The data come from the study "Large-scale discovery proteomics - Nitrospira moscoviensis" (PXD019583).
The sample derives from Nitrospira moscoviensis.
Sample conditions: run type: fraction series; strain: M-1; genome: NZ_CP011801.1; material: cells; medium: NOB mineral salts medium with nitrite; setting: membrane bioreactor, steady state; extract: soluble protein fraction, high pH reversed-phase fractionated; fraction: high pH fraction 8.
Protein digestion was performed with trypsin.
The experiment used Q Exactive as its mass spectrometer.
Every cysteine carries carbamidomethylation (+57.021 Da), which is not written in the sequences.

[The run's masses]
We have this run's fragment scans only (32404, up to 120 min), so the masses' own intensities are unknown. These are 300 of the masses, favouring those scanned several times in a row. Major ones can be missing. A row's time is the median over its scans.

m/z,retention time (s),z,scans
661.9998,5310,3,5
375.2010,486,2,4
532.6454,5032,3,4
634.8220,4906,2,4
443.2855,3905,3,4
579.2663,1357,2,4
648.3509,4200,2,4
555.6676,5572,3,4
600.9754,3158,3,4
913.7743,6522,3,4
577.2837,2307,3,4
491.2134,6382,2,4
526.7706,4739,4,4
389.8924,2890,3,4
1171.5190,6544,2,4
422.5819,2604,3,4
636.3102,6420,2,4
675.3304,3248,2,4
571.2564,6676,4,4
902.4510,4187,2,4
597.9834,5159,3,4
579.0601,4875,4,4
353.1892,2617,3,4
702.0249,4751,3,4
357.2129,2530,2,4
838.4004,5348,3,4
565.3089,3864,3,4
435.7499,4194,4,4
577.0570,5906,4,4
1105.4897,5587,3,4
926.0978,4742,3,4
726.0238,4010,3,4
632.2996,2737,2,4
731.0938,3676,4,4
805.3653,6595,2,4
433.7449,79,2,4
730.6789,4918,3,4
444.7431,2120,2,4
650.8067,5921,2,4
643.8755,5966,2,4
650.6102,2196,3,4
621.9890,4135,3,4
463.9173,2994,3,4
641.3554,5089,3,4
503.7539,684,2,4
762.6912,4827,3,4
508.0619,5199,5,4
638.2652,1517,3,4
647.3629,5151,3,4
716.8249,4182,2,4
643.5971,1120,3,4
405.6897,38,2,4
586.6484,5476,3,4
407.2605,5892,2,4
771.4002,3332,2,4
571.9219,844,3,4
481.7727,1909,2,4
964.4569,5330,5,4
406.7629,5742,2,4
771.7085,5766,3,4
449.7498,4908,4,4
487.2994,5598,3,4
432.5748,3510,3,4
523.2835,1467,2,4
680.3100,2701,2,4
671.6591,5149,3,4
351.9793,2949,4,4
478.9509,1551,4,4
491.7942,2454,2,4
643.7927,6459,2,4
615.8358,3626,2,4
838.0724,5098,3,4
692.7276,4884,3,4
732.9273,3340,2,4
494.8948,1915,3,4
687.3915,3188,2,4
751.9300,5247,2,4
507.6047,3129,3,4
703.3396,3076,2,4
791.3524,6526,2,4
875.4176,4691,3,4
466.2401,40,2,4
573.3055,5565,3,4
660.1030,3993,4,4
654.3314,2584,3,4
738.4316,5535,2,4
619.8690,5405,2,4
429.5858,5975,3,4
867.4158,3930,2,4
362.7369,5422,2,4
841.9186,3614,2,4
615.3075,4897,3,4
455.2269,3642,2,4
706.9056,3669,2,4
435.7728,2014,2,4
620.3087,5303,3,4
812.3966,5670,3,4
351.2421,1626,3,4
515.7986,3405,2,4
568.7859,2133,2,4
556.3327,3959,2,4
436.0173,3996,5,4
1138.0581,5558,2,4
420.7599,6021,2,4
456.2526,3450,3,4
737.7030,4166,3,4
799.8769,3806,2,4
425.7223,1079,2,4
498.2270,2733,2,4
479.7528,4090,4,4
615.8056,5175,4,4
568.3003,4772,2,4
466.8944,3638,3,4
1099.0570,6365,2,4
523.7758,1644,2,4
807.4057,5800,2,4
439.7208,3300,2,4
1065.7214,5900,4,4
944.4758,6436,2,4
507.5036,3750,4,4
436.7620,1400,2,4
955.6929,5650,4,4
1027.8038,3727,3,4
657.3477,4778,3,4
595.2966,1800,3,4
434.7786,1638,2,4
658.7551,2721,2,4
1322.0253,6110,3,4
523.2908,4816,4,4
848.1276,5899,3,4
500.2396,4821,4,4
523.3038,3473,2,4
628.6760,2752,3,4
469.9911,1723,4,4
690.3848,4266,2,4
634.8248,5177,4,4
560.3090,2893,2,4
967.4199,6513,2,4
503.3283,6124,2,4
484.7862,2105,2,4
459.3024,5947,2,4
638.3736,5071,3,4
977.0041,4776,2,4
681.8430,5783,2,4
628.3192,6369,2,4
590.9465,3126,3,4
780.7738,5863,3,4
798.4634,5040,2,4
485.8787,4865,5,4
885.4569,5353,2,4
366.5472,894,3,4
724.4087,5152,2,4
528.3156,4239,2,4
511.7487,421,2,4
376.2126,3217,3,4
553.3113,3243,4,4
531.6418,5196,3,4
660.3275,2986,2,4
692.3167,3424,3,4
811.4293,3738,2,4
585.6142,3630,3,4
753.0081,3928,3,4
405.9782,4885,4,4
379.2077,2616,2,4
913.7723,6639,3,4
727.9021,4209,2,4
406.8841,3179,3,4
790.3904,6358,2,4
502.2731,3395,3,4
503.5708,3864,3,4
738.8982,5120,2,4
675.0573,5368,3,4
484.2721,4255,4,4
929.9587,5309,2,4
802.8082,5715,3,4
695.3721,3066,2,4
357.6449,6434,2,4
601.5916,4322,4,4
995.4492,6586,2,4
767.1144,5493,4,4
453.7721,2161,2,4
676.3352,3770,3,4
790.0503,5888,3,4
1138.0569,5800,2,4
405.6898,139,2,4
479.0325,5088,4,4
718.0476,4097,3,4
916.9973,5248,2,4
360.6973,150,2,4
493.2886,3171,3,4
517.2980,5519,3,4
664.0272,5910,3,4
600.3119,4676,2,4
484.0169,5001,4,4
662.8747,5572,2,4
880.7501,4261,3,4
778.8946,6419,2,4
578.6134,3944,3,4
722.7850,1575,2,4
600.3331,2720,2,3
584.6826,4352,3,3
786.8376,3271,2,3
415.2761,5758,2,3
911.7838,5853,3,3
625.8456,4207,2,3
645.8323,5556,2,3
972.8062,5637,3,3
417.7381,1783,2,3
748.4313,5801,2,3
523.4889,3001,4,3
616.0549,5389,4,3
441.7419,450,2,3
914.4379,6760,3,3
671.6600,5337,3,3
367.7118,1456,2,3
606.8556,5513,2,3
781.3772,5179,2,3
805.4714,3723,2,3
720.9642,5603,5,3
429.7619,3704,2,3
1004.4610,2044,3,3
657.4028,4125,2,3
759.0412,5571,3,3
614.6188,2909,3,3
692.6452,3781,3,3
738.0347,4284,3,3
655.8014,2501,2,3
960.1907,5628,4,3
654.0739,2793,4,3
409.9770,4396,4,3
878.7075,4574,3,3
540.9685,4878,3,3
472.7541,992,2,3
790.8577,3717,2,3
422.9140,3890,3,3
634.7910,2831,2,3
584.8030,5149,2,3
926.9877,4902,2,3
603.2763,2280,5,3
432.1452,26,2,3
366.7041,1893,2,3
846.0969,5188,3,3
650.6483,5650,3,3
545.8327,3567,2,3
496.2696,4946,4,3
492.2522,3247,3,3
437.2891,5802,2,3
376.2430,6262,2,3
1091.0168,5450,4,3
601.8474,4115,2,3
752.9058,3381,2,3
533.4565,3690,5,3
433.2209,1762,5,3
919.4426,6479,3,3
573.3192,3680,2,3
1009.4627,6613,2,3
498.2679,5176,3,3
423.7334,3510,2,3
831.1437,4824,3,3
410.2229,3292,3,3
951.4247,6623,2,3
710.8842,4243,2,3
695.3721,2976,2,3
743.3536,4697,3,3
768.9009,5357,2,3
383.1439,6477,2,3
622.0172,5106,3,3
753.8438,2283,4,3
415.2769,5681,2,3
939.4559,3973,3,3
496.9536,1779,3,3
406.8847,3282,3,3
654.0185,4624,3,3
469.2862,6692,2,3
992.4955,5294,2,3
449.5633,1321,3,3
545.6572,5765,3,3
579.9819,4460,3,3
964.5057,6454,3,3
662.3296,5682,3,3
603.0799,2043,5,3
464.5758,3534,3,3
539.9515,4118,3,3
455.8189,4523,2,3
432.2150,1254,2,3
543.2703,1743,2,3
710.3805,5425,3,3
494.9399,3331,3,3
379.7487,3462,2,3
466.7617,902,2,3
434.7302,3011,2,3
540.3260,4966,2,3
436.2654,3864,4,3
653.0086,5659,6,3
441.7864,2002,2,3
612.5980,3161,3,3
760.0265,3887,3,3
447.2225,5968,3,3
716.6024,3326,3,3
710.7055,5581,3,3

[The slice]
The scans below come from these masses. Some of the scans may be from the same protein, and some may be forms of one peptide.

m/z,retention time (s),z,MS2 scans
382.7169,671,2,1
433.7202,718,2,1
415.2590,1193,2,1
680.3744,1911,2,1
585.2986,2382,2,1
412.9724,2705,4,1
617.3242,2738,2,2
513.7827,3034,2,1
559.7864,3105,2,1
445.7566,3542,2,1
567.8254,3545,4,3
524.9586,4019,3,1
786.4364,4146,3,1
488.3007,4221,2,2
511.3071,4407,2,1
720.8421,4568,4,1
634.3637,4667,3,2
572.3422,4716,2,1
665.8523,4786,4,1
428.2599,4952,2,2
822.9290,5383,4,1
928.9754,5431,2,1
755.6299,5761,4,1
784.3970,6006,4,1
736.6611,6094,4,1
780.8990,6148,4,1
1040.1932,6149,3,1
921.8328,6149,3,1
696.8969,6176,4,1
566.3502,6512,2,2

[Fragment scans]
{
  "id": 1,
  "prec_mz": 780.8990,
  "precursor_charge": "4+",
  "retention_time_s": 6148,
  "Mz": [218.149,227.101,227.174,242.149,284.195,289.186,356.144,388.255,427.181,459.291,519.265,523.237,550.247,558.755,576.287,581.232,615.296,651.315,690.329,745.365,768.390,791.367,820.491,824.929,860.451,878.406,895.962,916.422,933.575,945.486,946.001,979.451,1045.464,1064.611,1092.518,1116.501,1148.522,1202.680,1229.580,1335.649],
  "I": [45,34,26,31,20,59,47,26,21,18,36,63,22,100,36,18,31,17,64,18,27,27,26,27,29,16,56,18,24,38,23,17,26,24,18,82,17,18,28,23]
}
ID: GNPAHVNPEEALVAALSSCHMLTFLAVAAK picked at isotope +2 (confidence 99%)
From: OsmC family protein (NITMOv2_0455, A0A0K2G7D7)
Fragment annotation: {"y2": 218.149, "int(PE)": 227.101, "int(VAA)": 242.149, "int(ALV)": 284.195, "y3": 289.186, "int(PEE)": 356.144, "y4": 388.255, "int(PEEA)": 427.181, "y5": 459.291, "int(PAHVN)": 519.265, "b10^2": 523.237, "b11-17^2": 550.247, "b11^2": 558.755, "b6": 576.287, "b12^2": 615.296, "b7": 690.329, "y14^2": 768.390, "y8": 820.491, "y15^2": 824.929, "y16^2": 860.451, "y17^2": 895.962, "b9": 916.422, "y9": 933.575, "b10": 1045.464, "y10": 1064.611, "b11": 1116.501, "b12": 1229.580}

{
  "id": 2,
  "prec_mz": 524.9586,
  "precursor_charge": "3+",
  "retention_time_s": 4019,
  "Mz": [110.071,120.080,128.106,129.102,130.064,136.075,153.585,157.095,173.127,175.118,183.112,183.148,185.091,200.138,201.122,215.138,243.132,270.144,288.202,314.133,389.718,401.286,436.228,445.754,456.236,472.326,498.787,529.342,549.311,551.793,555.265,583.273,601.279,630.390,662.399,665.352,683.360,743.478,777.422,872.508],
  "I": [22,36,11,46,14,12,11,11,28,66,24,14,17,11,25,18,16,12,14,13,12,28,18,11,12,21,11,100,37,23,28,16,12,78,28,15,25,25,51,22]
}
ID: RPWDKIDIINFR (confidence 65%) / RPWDKLDIINFR (confidence 35%)
Mass alone cannot separate the I and L versions.
From: Isocitrate dehydrogenase [NAD] catalytic subunit 5, mitochondrial (IDH, A0A0K2GFJ5)
Fragment annotation, assuming the first: {"immonium F": 120.080, "y1": 175.118, "b6-18^2": 389.718, "y3": 436.228, "y7^2": 445.754, "b7^2": 456.236, "y4": 549.311, "b4": 555.265, "y5": 662.399, "b5-18": 665.352, "b5": 683.360, "y6": 777.422}
Likely interfering peptide: VTSPSEVELTGALIR (3+, m/z 524.63): b2 201.122, y2 288.202, y3 401.286, y5 529.342, b6 601.279, y6 630.390, y7 743.478

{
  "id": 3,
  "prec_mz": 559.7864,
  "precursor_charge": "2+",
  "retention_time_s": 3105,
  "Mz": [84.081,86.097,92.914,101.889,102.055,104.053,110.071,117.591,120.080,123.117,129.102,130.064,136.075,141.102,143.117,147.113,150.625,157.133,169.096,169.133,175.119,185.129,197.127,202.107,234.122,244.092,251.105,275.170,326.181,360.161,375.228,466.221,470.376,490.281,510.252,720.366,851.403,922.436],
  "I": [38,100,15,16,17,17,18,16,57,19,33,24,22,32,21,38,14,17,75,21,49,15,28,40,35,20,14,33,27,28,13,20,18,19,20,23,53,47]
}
ID: VPAMTEMLAR (confidence 99%)
From: HD-GYP domain-containing protein (NITMOv2_1853, A0A0K2GBE7)
Fragment annotation: {"immonium L/I": 86.097, "immonium E": 102.055, "immonium M": 104.053, "a2": 169.133, "y1": 175.119, "b2": 197.127, "y4": 490.281, "y9^2": 510.252, "y6": 720.366, "y7": 851.403, "y8": 922.436}

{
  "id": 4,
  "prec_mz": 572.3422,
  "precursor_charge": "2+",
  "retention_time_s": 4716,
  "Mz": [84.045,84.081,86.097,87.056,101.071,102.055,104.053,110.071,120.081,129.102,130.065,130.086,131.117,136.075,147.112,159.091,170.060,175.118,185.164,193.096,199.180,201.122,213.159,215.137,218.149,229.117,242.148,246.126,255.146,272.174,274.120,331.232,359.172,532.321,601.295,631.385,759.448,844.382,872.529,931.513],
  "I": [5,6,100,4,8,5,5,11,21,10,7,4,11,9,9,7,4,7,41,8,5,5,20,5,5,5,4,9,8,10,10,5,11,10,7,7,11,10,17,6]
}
ID: LVELMNLIAK (confidence 90%)
From: Uncharacterized protein (NITMOv2_3516, A0A0K2GG38)
Fragment annotation: {"immonium E-18": 84.045, "immonium K-17": 84.081, "immonium L/I": 86.097, "immonium N": 87.056, "immonium E": 102.055, "immonium M": 104.053, "y1-18": 129.102, "y1-17": 130.086, "y1": 147.112, "a2": 185.164, "y2-17": 201.122, "b2": 213.159, "y2": 218.149, "int(VE)": 229.117, "y3": 331.232, "int(LMN)": 359.172, "y8": 931.513}

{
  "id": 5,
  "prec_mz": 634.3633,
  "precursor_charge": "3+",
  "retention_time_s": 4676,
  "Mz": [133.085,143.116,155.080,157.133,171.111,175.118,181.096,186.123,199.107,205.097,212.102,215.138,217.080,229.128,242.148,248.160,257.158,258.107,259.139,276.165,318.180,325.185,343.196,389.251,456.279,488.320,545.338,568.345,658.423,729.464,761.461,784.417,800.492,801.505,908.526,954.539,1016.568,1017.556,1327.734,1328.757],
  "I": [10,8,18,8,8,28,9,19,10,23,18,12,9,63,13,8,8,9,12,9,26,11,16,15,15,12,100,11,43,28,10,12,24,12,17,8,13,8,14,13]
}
ID: FGIAGKPTLSEAALGVLTR (confidence 99%)
From: Sigma-54 dependent transcriptional regulator (NITMOv2_2895, A0A0K2GEB8)
Fragment annotation: {"int(GI-28)": 143.116, "int(GI)": 171.111, "y1": 175.118, "int(PT-18)": 181.096, "y3-18^2": 186.123, "int(PT)": 199.107, "b2": 205.097, "int(TL)": 215.138, "int(SE)": 217.080, "int(GIA)": 242.148, "int(AGK)": 257.158, "y2-17": 259.139, "y2": 276.165, "b3": 318.180, "y3": 389.251, "y4": 488.320, "y5": 545.338, "y6": 658.423, "y7": 729.464, "y8": 800.492, "b10-18": 954.539, "y10": 1016.568, "y13": 1327.734}

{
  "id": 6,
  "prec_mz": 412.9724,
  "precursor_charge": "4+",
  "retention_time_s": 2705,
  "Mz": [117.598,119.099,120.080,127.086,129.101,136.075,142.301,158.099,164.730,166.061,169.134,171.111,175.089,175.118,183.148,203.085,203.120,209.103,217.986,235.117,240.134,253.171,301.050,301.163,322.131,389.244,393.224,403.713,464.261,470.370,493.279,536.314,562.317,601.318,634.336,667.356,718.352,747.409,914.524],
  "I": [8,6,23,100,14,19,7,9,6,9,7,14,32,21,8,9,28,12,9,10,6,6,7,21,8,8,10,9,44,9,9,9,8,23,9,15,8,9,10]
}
ID: AMLGGPHATLVHAAFR (confidence 99%)
From: Uncharacterized protein (NITMOv2_3516, A0A0K2GG38)
Fragment annotation: {"immonium F": 120.080, "a2": 175.089, "y1": 175.118, "b2": 203.085, "y5^2": 301.163, "y3": 393.224, "y4": 464.261, "y9^2": 493.279, "y5": 601.318, "y13^2": 667.356, "y8": 914.524}

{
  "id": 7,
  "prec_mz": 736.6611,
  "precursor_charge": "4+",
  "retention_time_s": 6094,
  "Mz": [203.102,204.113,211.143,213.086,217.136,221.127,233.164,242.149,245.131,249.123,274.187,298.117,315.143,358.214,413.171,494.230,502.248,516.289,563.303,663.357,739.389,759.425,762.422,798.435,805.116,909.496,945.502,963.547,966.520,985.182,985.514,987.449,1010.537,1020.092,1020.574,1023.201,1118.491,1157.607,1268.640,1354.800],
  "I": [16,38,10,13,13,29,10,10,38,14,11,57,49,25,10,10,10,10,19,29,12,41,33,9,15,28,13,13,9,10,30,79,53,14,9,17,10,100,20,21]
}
ID: FTEETALILSLENKPGALKEVADLLTK (confidence 60%)
From: ACT domain-containing protein (NITMOv2_2302, A0A0K2GCP3), if the peptide is right
Fragment annotation: {"a2": 221.127, "b2": 249.123, "y18^2": 963.547, "y19^2": 1020.092, "y13": 1354.800}

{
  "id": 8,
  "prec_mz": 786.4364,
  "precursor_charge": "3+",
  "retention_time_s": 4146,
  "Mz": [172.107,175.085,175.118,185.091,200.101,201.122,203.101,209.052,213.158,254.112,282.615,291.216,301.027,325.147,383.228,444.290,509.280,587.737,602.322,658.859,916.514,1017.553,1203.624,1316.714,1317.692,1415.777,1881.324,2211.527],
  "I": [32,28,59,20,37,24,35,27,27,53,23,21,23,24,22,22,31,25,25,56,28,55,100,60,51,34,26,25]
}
ID: QAAASTVTVLVLGETGTGKEVVAR (confidence 90%)
From: Sigma-54 dependent transcriptional regulator (NITMOv2_2895, A0A0K2GEB8)
Fragment annotation: {"a2": 172.107, "y1": 175.118, "b2": 200.101, "int(TV)": 201.122, "int(VL)": 213.158, "b3-17": 254.112, "b4-17": 325.147, "y4": 444.290, "y10^2": 509.280, "y12^2": 602.322, "y13^2": 658.859, "y9": 916.514, "y10": 1017.553, "y12": 1203.624, "y13": 1316.714, "y14": 1415.777}

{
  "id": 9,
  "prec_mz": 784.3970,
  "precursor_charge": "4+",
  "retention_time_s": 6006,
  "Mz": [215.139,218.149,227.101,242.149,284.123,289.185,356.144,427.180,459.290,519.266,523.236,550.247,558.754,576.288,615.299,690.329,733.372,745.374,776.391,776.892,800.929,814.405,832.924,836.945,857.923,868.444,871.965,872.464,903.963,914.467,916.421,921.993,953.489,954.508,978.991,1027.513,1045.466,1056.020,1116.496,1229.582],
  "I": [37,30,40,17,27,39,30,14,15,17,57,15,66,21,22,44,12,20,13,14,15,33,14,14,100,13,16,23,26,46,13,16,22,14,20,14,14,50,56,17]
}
ID: GNPAHVNPEEALVAALSSCHM(ox)LTFLAVAAK (confidence 90%)
From: OsmC family protein (NITMOv2_0455, A0A0K2G7D7)
Fragment annotation: {"int(LT)": 215.139, "y2": 218.149, "int(PE)": 227.101, "int(VAA)": 242.149, "y3": 289.185, "int(PEE)": 356.144, "int(PEEA)": 427.180, "y5": 459.290, "int(PAHVN)": 519.266, "b10^2": 523.236, "b11-17^2": 550.247, "b11^2": 558.754, "b6": 576.288, "b12^2": 615.299, "b7": 690.329, "y14^2": 776.391, "y14^2 iso1": 776.892, "y15-64^2": 800.929, "y15^2": 832.924, "y16^2": 868.444, "y17-64^2": 871.965, "y17-64^2 iso1": 872.464, "y17^2": 903.963, "b9": 916.421, "y18^2": 953.489, "b10": 1045.466, "b11": 1116.496, "b12": 1229.582}

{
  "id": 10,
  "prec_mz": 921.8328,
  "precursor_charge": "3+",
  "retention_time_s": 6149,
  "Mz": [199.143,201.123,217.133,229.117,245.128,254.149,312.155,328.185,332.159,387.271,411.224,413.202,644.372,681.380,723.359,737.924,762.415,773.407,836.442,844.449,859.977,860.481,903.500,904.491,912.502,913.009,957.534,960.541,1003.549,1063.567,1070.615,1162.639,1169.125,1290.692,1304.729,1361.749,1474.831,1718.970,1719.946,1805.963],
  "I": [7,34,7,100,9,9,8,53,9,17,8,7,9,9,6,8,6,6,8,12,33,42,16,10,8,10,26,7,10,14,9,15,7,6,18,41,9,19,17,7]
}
ID: VEVVTTESLSPFIGPHILAEAADVLR (confidence 99%)
From: Polymerase nucleotidyl transferase domain-containing protein (NITMOv2_3208, A0A0K2GG52)
Fragment annotation: {"int(VV)": 199.143, "a2": 201.123, "int(PF-28)": 217.133, "b2": 229.117, "int(PF)": 245.128, "b3": 328.185, "int(SPF)": 332.159, "y3": 387.271, "y6": 644.372, "y13^2": 681.380, "y14^2": 737.924, "y7": 773.407, "y8": 844.449, "y16^2": 859.977, "y16^2 iso1": 860.481, "y17^2": 903.500, "y9": 957.534, "y19^2": 1003.549, "y10": 1070.615, "y22^2": 1169.125, "y12": 1304.729, "y13": 1361.749, "y14": 1474.831, "y16": 1718.970, "y17": 1805.963}
Likely interfering peptide: QGVGPLQVQVLAFLCGR (2+, m/z 921.50): y6 723.359, y7 836.442, y9 1063.567, y10 1162.639, y11 1290.692

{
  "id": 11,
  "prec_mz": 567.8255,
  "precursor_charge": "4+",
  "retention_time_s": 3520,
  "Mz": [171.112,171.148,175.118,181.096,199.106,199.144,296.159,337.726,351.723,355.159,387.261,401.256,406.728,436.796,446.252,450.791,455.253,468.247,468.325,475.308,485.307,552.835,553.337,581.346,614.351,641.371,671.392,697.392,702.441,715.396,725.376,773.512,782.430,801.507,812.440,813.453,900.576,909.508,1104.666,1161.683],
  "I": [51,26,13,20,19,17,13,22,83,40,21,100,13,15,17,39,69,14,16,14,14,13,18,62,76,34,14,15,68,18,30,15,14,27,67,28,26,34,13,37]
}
ID: VVLRPHVVFGGPTPPTPEQLK (confidence 99%)
From: OsmC family protein (NITMOv2_0455, A0A0K2G7D7)
Fragment annotation: {"int(PT-28)": 171.112, "a2": 171.148, "int(PT-18)": 181.096, "int(PT)": 199.106, "b2": 199.144, "int(PTP)": 296.159, "b6^2": 351.723, "int(PEQ)": 355.159, "b7^2": 401.256, "y7^2": 406.728, "y8-18^2": 446.252, "b8^2": 450.791, "y8^2": 455.253, "int(PEQL)": 468.247, "b4": 468.325, "b10^2": 552.835, "b10^2 iso1": 553.337, "b11^2": 581.346, "y5": 614.351, "b13-18^2": 671.392, "y6-18": 697.392, "b6": 702.441, "y6": 715.396, "a7": 773.512, "b7": 801.507, "y7": 812.440, "b8": 900.576, "y8": 909.508, "b10": 1104.666, "b11": 1161.683}

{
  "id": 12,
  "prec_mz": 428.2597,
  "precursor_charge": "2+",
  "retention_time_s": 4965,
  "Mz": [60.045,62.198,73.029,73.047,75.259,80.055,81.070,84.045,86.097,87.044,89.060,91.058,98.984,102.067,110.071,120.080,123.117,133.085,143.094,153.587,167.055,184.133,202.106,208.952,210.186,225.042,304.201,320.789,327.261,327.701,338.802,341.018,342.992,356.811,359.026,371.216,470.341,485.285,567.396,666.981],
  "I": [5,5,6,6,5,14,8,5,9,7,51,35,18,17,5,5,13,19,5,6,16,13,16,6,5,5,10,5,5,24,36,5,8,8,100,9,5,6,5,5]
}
ID: LRTGGPVR (confidence 60%)
From: histidine kinase (NITMOv2_0175, A0A0K2G6Q8), if the peptide is right
Fragment annotation: {"immonium L/I": 86.097, "b5": 485.285}

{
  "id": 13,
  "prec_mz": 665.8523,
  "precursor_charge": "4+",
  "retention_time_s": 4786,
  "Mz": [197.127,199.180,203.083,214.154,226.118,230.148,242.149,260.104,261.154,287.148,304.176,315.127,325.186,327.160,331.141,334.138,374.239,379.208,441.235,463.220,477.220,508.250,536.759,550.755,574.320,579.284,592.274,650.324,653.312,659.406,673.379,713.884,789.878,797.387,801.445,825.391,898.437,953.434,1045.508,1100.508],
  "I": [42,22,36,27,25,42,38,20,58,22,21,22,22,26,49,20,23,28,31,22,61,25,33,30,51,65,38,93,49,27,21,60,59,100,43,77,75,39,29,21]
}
ID: AMQLGAADFVTKPFTGDHISVVINK picked at isotope +1 (confidence 90%)
From: Sigma-54 dependent transcriptional regulator (NITMOv2_2895, A0A0K2GEB8)
Fragment annotation: {"b2": 203.083, "y2": 261.154, "b3": 331.141, "y3": 374.239, "y6": 659.406, "y13^2": 713.884}

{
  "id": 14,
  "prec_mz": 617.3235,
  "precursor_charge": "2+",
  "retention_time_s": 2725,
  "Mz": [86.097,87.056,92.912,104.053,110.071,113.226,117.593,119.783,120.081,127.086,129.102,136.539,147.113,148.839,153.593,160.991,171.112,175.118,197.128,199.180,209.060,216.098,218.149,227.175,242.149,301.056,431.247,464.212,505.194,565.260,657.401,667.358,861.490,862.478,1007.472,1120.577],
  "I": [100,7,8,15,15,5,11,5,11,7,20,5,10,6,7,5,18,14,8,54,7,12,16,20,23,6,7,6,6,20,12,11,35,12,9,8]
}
ID: LLNTNITMDAK (confidence 90%)
From: Osmotically inducible, stress-inducible membrane protein (osmC, A0A0K2GCW1)
Fragment annotation: {"immonium L/I": 86.097, "immonium N": 87.056, "immonium M": 104.053, "y1-18": 129.102, "y1": 147.113, "a2": 199.180, "int(NT)": 216.098, "y2": 218.149, "b2": 227.175, "y4": 464.212, "y5": 565.260, "y9": 1007.472, "y10": 1120.577}

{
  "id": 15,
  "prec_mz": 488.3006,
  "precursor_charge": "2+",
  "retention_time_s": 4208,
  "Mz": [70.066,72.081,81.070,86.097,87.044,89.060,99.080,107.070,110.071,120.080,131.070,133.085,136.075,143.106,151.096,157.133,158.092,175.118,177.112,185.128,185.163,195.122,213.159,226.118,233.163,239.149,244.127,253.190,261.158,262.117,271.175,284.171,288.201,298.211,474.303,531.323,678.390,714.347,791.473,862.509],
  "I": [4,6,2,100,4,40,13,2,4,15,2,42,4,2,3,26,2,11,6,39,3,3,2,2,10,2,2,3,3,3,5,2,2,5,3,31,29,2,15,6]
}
ID: LALFGSVLR (confidence 99%)
From: Polymerase nucleotidyl transferase domain-containing protein (NITMOv2_3208, A0A0K2GG52)
Fragment annotation: {"immonium V": 72.081, "immonium L/I": 86.097, "immonium F": 120.080, "a2": 157.133, "y1-17": 158.092, "y1": 175.118, "b2": 185.128, "int(VL-28)": 185.163, "int(VL)": 213.159, "int(GSV-18)": 226.118, "int(LF-28)": 233.163, "int(GSV)": 244.127, "int(LF)": 261.158, "y2-17": 271.175, "y2": 288.201, "b3": 298.211, "y4": 474.303, "y5": 531.323, "y6": 678.390, "y7": 791.473, "y8": 862.509}

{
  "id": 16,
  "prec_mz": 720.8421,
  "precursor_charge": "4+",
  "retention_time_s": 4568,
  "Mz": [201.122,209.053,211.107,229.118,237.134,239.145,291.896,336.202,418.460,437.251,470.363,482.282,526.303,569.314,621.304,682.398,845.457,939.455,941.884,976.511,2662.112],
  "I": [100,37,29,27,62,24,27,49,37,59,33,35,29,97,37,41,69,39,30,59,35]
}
ID: EVASFAASHGPIYGECGGLMYLSHGIR picked at isotope +1 (confidence 60%)
From: Cobyrinate a,c-diamide synthase (cobB, A0A0K2GAQ6), if the peptide is right
Fragment annotation: {"a2": 201.122, "b2-18": 211.107, "b2": 229.118, "y4": 482.282, "y5": 569.314, "y6": 682.398, "y7": 845.457}

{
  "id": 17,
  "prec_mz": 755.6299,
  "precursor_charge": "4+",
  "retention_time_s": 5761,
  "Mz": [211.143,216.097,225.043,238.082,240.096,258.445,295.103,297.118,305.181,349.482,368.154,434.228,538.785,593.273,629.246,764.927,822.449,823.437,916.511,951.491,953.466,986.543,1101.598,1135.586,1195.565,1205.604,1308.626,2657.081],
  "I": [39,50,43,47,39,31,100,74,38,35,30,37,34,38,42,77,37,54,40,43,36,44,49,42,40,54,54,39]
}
ID: EQGAQDFVTASQLDPILAHLEALHESAK picked at isotope +1 (confidence 85%)
From: HD-GYP domain-containing protein (NITMOv2_1853, A0A0K2GBE7)
Fragment annotation: {"b2-18": 240.096, "b3-18": 297.118, "y3": 305.181, "b4-18": 368.154, "y4": 434.228, "b6": 629.246, "y14^2": 764.927, "y15^2": 822.449, "y18^2": 986.543, "y11": 1205.604}

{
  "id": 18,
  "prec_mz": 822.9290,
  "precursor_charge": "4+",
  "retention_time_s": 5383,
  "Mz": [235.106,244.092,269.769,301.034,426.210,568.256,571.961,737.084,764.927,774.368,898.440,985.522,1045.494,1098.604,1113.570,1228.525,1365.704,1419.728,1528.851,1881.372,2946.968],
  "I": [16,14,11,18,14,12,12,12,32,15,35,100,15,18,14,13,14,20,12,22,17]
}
ID: LREQGAQDFVTASQLDPILAHLEALHESAK picked at isotope +1 (confidence 60%)
From: HD-GYP domain-containing protein (NITMOv2_1853, A0A0K2GBE7), if the peptide is right
Fragment annotation: {"int(QD)": 244.092, "y14^2": 764.927, "b8": 898.440, "b9": 1045.494, "y14": 1528.851}

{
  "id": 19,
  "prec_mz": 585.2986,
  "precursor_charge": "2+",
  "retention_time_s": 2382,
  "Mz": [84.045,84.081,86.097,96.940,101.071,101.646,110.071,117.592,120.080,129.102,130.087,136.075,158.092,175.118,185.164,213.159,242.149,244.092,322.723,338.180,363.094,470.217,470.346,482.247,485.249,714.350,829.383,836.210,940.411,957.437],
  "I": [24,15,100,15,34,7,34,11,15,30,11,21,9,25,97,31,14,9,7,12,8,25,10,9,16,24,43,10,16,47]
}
ID: VLQDQTFYR (confidence 99%)
From: Sigma-54 dependent transcriptional regulator (NITMOv2_2895, A0A0K2GEB8)
Fragment annotation: {"immonium Q-17": 84.045, "immonium L/I": 86.097, "immonium Q": 101.071, "immonium F": 120.080, "immonium Y": 136.075, "y1-17": 158.092, "y1": 175.118, "a2": 185.164, "b2": 213.159, "int(LQ)": 242.149, "int(QD)": 244.092, "y2": 338.180, "y7-18^2": 470.217, "y3": 485.249, "y5": 714.350, "y6": 829.383, "y7-17": 940.411, "y7": 957.437}

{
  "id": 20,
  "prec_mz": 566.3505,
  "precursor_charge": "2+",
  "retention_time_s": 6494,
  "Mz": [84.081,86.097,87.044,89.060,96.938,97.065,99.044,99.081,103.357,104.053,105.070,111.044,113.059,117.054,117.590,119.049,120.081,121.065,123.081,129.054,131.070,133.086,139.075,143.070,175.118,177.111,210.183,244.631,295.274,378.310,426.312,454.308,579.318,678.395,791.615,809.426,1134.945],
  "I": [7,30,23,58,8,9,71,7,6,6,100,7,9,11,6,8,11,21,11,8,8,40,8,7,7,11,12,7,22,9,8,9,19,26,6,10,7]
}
ID: RLALFGSVLR (confidence 40%)
From: Polymerase nucleotidyl transferase domain-containing protein (NITMOv2_3208, A0A0K2GG52), if the peptide is right
Fragment annotation: {"immonium L/I": 86.097, "immonium F": 120.081, "y1": 175.118, "b4": 454.308, "y6": 678.395}

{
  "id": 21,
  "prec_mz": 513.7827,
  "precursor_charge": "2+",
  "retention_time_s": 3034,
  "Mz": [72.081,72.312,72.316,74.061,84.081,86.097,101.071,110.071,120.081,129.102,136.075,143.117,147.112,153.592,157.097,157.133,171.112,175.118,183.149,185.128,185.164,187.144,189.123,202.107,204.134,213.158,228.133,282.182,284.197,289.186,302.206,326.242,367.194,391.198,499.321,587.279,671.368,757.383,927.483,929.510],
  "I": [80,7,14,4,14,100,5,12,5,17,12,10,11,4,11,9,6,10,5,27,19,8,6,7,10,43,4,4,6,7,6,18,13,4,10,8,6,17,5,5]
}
ID: VGIGLGYYGK (confidence 99%)
From: HD-GYP domain-containing protein (NITMOv2_1853, A0A0K2GBE7)
Fragment annotation: {"immonium V": 72.081, "immonium K-17": 84.081, "immonium L/I": 86.097, "a2": 129.102, "immonium Y": 136.075, "int(GI-28)": 143.117, "y1": 147.112, "b2": 157.097, "int(GI)": 171.112, "y2": 204.134, "int(GIG)": 228.133, "int(IGL)": 284.197, "y3": 367.194, "int(GLGY)": 391.198, "y5": 587.279, "y7": 757.383, "y9": 927.483}

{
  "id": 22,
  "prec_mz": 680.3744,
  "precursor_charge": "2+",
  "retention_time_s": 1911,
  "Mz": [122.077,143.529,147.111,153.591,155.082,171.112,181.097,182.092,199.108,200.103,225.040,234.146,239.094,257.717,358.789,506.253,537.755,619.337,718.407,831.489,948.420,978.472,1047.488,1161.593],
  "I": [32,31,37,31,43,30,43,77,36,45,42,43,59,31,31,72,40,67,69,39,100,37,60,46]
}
ID: PTTTQLVISGQSK (confidence 99%)
From: ACT domain-containing protein (NITMOv2_2302, A0A0K2GCP3)
Fragment annotation: {"y1": 147.111, "a2": 171.112, "b2-18": 181.097, "b2": 199.108, "y2": 234.146, "y5": 506.253, "y6": 619.337, "y7": 718.407, "y8": 831.489}

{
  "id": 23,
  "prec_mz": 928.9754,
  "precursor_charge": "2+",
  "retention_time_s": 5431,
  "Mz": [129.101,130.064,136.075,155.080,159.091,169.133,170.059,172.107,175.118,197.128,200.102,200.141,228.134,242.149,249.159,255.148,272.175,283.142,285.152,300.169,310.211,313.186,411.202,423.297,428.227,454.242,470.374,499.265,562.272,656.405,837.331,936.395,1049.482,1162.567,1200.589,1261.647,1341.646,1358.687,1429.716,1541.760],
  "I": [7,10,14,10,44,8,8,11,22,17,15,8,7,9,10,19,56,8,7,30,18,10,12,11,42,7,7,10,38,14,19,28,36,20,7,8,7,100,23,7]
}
ID: WLQAPVLLVCDAGGMAR (confidence 99%)
From: Cobyrinate a,c-diamide synthase (cobB, A0A0K2GAQ6)
Fragment annotation: {"immonium W": 159.091, "int(PV-28)": 169.133, "int(QA-28)": 172.107, "y1": 175.118, "int(PV)": 197.128, "int(QA)": 200.102, "int(LQ)": 242.149, "a2": 272.175, "b2": 300.169, "int(PVL)": 310.211, "int(LQA)": 313.186, "b3-17": 411.202, "int(PVLL)": 423.297, "b3": 428.227, "b4": 499.265, "y6": 562.272, "y8": 837.331, "y9": 936.395, "y10": 1049.482, "y11": 1162.567, "y13": 1358.687, "y14": 1429.716}

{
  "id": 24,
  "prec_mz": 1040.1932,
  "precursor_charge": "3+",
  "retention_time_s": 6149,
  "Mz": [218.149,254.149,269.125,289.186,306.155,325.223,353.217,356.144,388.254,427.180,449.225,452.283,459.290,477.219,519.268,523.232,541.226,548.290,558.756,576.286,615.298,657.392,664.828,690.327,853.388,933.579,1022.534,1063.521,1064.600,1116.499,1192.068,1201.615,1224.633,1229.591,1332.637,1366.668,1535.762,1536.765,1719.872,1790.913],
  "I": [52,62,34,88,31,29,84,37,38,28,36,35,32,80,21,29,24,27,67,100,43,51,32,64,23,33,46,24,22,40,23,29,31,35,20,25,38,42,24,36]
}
Relative to scan 9, this peptide measures about 16.00 Da lighter. The peaks in common include scan 9's b10^2, b11, b11^2, b12, b12^2, y2, y3 and y5.
ID: GNPAHVNPEEALVAALSSCHMLTFLAVAAK (confidence 99%)
From: OsmC family protein (NITMOv2_0455, A0A0K2G7D7)
Fragment annotation: {"y2": 218.149, "b3": 269.125, "y3": 289.186, "int(PAH)": 306.155, "int(PEE)": 356.144, "y4": 388.254, "int(PEEA)": 427.180, "a5": 449.225, "y5": 459.290, "b5": 477.219, "int(PAHVN)": 519.268, "b10^2": 523.232, "a6": 548.290, "b11^2": 558.756, "b6": 576.286, "b12^2": 615.298, "b13^2": 664.828, "b7": 690.327, "y9": 933.579, "y10": 1064.600, "b11": 1116.499, "b23-17^2": 1192.068, "b12": 1229.591, "y14": 1535.762, "y14 iso1": 1536.765, "y16": 1719.872, "y17": 1790.913}

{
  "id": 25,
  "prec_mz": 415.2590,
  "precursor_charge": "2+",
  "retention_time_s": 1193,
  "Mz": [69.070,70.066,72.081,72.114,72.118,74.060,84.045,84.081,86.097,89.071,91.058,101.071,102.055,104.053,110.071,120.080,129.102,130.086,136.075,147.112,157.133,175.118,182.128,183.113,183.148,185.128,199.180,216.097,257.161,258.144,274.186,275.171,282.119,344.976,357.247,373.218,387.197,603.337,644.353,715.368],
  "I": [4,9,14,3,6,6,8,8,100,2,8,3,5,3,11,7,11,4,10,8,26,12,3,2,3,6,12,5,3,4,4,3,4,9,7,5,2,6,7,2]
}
ID: ILTNIQK (confidence 98%)
From: Uncharacterized protein (NITMOv2_3516, A0A0K2GG38)
Fragment annotation: {"immonium T": 74.060, "immonium Q-17": 84.045, "immonium K-17": 84.081, "immonium L/I": 86.097, "immonium Q": 101.071, "y1-18": 129.102, "y1-17": 130.086, "y1": 147.112, "a2": 199.180, "y2-18": 257.161, "y2-17": 258.144, "y2": 275.171, "y5": 603.337}

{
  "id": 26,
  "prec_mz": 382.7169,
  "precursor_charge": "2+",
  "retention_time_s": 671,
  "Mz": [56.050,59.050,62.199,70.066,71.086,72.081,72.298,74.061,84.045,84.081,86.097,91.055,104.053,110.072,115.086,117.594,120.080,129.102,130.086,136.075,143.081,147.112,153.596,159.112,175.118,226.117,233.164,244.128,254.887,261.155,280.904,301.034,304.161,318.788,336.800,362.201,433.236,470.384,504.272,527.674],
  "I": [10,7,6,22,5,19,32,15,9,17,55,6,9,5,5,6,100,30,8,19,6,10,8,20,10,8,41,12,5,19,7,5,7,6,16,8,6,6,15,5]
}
ID: FLAATNK (confidence 95%)
From: Sigma-54 dependent transcriptional regulator (NITMOv2_2895, A0A0K2GEB8)
Fragment annotation: {"immonium T": 74.061, "immonium K-17": 84.081, "immonium L/I": 86.097, "int(AA-28)": 115.086, "immonium F": 120.080, "y1-18": 129.102, "y1-17": 130.086, "int(AA)": 143.081, "y1": 147.112, "a2": 233.164, "y2-17": 244.128, "b2": 261.155, "y3": 362.201, "y4": 433.236, "b5": 504.272}

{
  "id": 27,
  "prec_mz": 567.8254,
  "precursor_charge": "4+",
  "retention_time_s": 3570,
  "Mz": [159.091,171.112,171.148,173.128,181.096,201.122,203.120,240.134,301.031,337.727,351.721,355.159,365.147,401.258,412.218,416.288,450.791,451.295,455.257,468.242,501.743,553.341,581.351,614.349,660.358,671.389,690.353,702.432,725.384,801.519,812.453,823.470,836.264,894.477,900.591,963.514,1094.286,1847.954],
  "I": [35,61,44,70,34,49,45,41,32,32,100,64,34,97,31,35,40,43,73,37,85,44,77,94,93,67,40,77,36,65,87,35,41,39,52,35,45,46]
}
The same precursor as scan 11. Recurring here: that scan's b7, b7^2, b8, b8^2, b11^2, y5, y7 and y8^2.
ID: VVLRPHVVFGGPTPPTPEQLK (confidence 90%)
From: OsmC family protein (NITMOv2_0455, A0A0K2G7D7)
Fragment annotation: {"a2": 171.148, "b6^2": 351.721, "int(PEQ)": 355.159, "b7^2": 401.258, "b8^2": 450.791, "b4-17": 451.295, "y8^2": 455.257, "int(PEQL)": 468.242, "b11^2": 581.351, "y5": 614.349, "b13-18^2": 671.389, "b6": 702.432, "y14-18^2": 725.384, "b7": 801.519, "y7": 812.453, "b8": 900.591}

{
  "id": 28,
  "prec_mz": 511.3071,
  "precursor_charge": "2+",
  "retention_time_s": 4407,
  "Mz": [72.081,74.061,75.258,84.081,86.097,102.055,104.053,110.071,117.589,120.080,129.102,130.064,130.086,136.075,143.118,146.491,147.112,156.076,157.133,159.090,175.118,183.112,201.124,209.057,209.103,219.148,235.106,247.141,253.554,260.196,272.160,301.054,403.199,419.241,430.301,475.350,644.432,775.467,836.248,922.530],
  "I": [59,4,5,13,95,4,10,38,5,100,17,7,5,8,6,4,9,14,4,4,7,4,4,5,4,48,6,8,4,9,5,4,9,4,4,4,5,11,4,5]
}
ID: VFMTLGILK (confidence 99%)
From: Uncharacterized protein (NITMOv2_3516, A0A0K2GG38)
Fragment annotation: {"immonium V": 72.081, "immonium T": 74.061, "immonium K-17": 84.081, "immonium L/I": 86.097, "immonium M": 104.053, "immonium F": 120.080, "y1-18": 129.102, "y1-17": 130.086, "y1": 147.112, "a2": 219.148, "b2": 247.141, "y2": 260.196, "int(TLG)": 272.160, "int(MTLG)": 403.199, "y4": 430.301, "y6": 644.432, "y7": 775.467, "y8": 922.530}

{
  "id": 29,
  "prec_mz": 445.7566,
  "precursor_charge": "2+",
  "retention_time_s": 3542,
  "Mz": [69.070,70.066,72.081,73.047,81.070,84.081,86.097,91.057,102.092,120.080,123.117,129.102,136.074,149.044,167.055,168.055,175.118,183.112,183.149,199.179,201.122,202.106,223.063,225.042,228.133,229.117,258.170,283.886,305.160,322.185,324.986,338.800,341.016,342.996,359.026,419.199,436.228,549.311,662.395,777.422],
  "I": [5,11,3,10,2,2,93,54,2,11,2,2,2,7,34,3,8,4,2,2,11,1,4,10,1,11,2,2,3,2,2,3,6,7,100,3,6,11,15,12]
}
ID: IDIINFR (confidence 65%) / LDIINFR (confidence 35%)
Mass alone cannot separate the I and L versions.
From: Isocitrate dehydrogenase [NAD] catalytic subunit 5, mitochondrial (IDH, A0A0K2GFJ5)
Fragment annotation, assuming the first: {"immonium L/I": 86.097, "immonium F": 120.080, "y1": 175.118, "a2": 201.122, "b2": 229.117, "y2-17": 305.160, "y2": 322.185, "y3-17": 419.199, "y3": 436.228, "y4": 549.311, "y5": 662.395, "y6": 777.422}

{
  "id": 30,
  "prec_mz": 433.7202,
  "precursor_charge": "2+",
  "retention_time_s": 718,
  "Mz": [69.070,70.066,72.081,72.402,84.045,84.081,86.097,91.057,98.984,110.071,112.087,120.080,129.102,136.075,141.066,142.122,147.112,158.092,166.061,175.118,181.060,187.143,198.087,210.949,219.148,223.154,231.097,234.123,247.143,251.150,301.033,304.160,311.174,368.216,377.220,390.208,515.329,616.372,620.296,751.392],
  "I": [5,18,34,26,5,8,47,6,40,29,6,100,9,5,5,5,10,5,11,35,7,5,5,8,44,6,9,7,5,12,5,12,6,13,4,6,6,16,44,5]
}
ID: FVTENTR (confidence 65%)
From: PqiB family protein (NITMOv2_4701, A0A0K2GJE9), if the peptide is right
Fragment annotation: {"immonium V": 72.081, "immonium E-18": 84.045, "immonium R-17": 112.087, "immonium F": 120.080, "y1-17": 158.092, "y1": 175.118, "a2": 219.148, "int(TE)": 231.097, "b2": 247.143, "y3": 390.208, "y5": 620.296}

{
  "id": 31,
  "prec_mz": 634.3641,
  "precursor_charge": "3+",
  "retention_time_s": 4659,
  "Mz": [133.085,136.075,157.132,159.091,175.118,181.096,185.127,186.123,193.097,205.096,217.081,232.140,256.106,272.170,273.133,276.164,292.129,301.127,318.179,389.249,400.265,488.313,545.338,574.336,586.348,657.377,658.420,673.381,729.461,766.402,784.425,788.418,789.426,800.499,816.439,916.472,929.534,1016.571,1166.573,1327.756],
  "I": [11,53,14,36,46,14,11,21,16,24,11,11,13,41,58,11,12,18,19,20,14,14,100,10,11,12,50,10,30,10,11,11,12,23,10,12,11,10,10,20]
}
The same precursor as scan 5 and at about the same time. Shared peaks include scan 5's y3, y4, y5, y6, y7, y8, y10 and y13.
ID: FGIAGKPTLSEAALGVLTR (confidence 99%)
From: Sigma-54 dependent transcriptional regulator (NITMOv2_2895, A0A0K2GEB8)
Fragment annotation: {"int(IA-28)": 157.132, "y1": 175.118, "int(IA)": 185.127, "y3-18^2": 186.123, "b2": 205.096, "int(SE)": 217.081, "y2": 276.164, "b3": 318.179, "y3": 389.249, "y4": 488.313, "y5": 545.338, "b6": 574.336, "y6": 658.420, "y7": 729.461, "y8": 800.499, "y9": 929.534, "y10": 1016.571, "y13": 1327.756}

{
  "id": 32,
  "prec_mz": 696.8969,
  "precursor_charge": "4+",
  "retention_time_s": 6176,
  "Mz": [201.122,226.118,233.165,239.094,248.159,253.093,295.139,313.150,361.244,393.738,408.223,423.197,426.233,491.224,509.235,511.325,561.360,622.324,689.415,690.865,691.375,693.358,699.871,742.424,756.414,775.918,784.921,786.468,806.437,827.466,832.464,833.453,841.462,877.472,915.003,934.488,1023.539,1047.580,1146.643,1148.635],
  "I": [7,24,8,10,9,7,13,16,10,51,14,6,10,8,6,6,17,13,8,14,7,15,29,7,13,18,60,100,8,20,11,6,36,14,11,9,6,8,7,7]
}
ID: ELEHLALAGLVHDIGLFAVPQSILTK (confidence 99%)
From: HD-GYP domain-containing protein (NITMOv2_1853, A0A0K2GBE7)
Fragment annotation: {"int(SI)": 201.122, "int(PQ)": 226.118, "y2": 248.159, "int(HD)": 253.093, "int(PQS-18)": 295.139, "int(PQS)": 313.150, "y3": 361.244, "y7^2": 393.738, "int(HDIG)": 423.197, "int(PQSI)": 426.233, "b4-18": 491.224, "b4": 509.235, "y5": 561.360, "b5": 622.324, "y6": 689.415, "b13-18^2": 690.865, "b6": 693.358, "b13^2": 699.871, "y14-18^2": 742.424, "b14^2": 756.414, "b15-18^2": 775.918, "b15^2": 784.921, "y7": 786.468, "b7": 806.437, "b16-18^2": 832.464, "b16^2": 841.462, "b8": 877.472, "b17^2": 915.003, "b9": 934.488, "b10": 1047.580, "b11": 1146.643}

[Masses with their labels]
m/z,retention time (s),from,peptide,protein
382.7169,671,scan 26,FLAATNK,Sigma-54 dependent transcriptional regulator (A0A0K2GEB8)
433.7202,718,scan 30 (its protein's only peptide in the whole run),FVTENTR (uncertain),"PqiB family protein (A0A0K2GJE9), if the peptide is right (rests on one peptide)"
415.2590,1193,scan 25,ILTNIQK,Uncharacterized protein (A0A0K2GG38)
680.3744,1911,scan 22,PTTTQLVISGQSK,ACT domain-containing protein (A0A0K2GCP3)
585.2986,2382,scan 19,VLQDQTFYR,Sigma-54 dependent transcriptional regulator (A0A0K2GEB8)
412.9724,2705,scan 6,AMLGGPHATLVHAAFR,Uncharacterized protein (A0A0K2GG38)
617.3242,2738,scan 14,LLNTNITMDAK,osmC
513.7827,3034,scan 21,VGIGLGYYGK,HD-GYP domain-containing protein (A0A0K2GBE7)
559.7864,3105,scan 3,VPAMTEMLAR,HD-GYP domain-containing protein (A0A0K2GBE7)
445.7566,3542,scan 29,IDIINFR (I or L uncertain),IDH
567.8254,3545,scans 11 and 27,VVLRPHVVFGGPTPPTPEQLK,OsmC family protein (A0A0K2G7D7)
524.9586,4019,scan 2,RPWDKIDIINFR (I or L uncertain),IDH
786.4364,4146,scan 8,QAAASTVTVLVLGETGTGKEVVAR,Sigma-54 dependent transcriptional regulator (A0A0K2GEB8)
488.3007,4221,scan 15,LALFGSVLR,Polymerase nucleotidyl transferase domain-containing protein (A0A0K2GG52)
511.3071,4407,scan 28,VFMTLGILK,Uncharacterized protein (A0A0K2GG38)
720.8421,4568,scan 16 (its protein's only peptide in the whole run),EVASFAASHGPIYGECGGLMYLSHGIR picked at isotope +1 (uncertain),"cobB, if the peptide is right (rests on one peptide)"
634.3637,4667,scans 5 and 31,FGIAGKPTLSEAALGVLTR,Sigma-54 dependent transcriptional regulator (A0A0K2GEB8)
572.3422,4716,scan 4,LVELMNLIAK,Uncharacterized protein (A0A0K2GG38)
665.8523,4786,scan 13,AMQLGAADFVTKPFTGDHISVVINK picked at isotope +1,Sigma-54 dependent transcriptional regulator (A0A0K2GEB8)
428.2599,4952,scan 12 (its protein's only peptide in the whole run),LRTGGPVR (uncertain),"histidine kinase (A0A0K2G6Q8), if the peptide is right (rests on one peptide)"
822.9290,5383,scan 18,LREQGAQDFVTASQLDPILAHLEALHESAK picked at isotope +1 (uncertain),"HD-GYP domain-containing protein (A0A0K2GBE7), if the peptide is right"
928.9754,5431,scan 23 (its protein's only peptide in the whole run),WLQAPVLLVCDAGGMAR,cobB (rests on one peptide)
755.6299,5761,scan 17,EQGAQDFVTASQLDPILAHLEALHESAK picked at isotope +1,HD-GYP domain-containing protein (A0A0K2GBE7)
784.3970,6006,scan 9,GNPAHVNPEEALVAALSSCHM(ox)LTFLAVAAK,OsmC family protein (A0A0K2G7D7)
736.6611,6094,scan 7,FTEETALILSLENKPGALKEVADLLTK (uncertain),"ACT domain-containing protein (A0A0K2GCP3), if the peptide is right"
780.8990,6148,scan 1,GNPAHVNPEEALVAALSSCHMLTFLAVAAK picked at isotope +2,OsmC family protein (A0A0K2G7D7)
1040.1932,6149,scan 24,GNPAHVNPEEALVAALSSCHMLTFLAVAAK,OsmC family protein (A0A0K2G7D7)
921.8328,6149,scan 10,VEVVTTESLSPFIGPHILAEAADVLR,Polymerase nucleotidyl transferase domain-containing protein (A0A0K2GG52)
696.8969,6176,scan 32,ELEHLALAGLVHDIGLFAVPQSILTK,HD-GYP domain-containing protein (A0A0K2GBE7)
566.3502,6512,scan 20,RLALFGSVLR (only a guess),"Polymerase nucleotidyl transferase domain-containing protein (A0A0K2GG52), if the peptide is right"

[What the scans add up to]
- Scans 1, 9, 11, 24 and 27: 2 peptides of OsmC family protein (NITMOv2_0455, A0A0K2G7D7). These scans cover residues 46-75 and 104-124 of its 148 residues.
- Scans 2 and 29: 2 peptides of Isocitrate dehydrogenase [NAD] catalytic subunit 5, mitochondrial (IDH, A0A0K2GFJ5). These scans cover residues 107-118 of its 337 residues.
- Scans 3, 17, 21 and 32: 4 peptides of HD-GYP domain-containing protein (NITMOv2_1853, A0A0K2GBE7). These scans cover residues 73-108, 587-596 and 599-626 of its 693 residues. Scan 18 may belong here too.
- Scans 4, 6, 25 and 28: 4 peptides of Uncharacterized protein (NITMOv2_3516, A0A0K2GG38). These scans cover residues 20-28, 95-110, 261-270 and 317-323 of its 501 residues.
- Scans 5, 8, 13, 19, 26 and 31: 5 peptides of Sigma-54 dependent transcriptional regulator (NITMOv2_2895, A0A0K2GEB8). These scans cover residues 105-129, 170-193, 269-277, 290-296 and 346-364 of its 478 residues.
- Scans 10 and 15: 2 peptides of Polymerase nucleotidyl transferase domain-containing protein (NITMOv2_3208, A0A0K2GG52). These scans cover residues 30-38 and 78-103 of its 105 residues. Scan 20 may belong here too.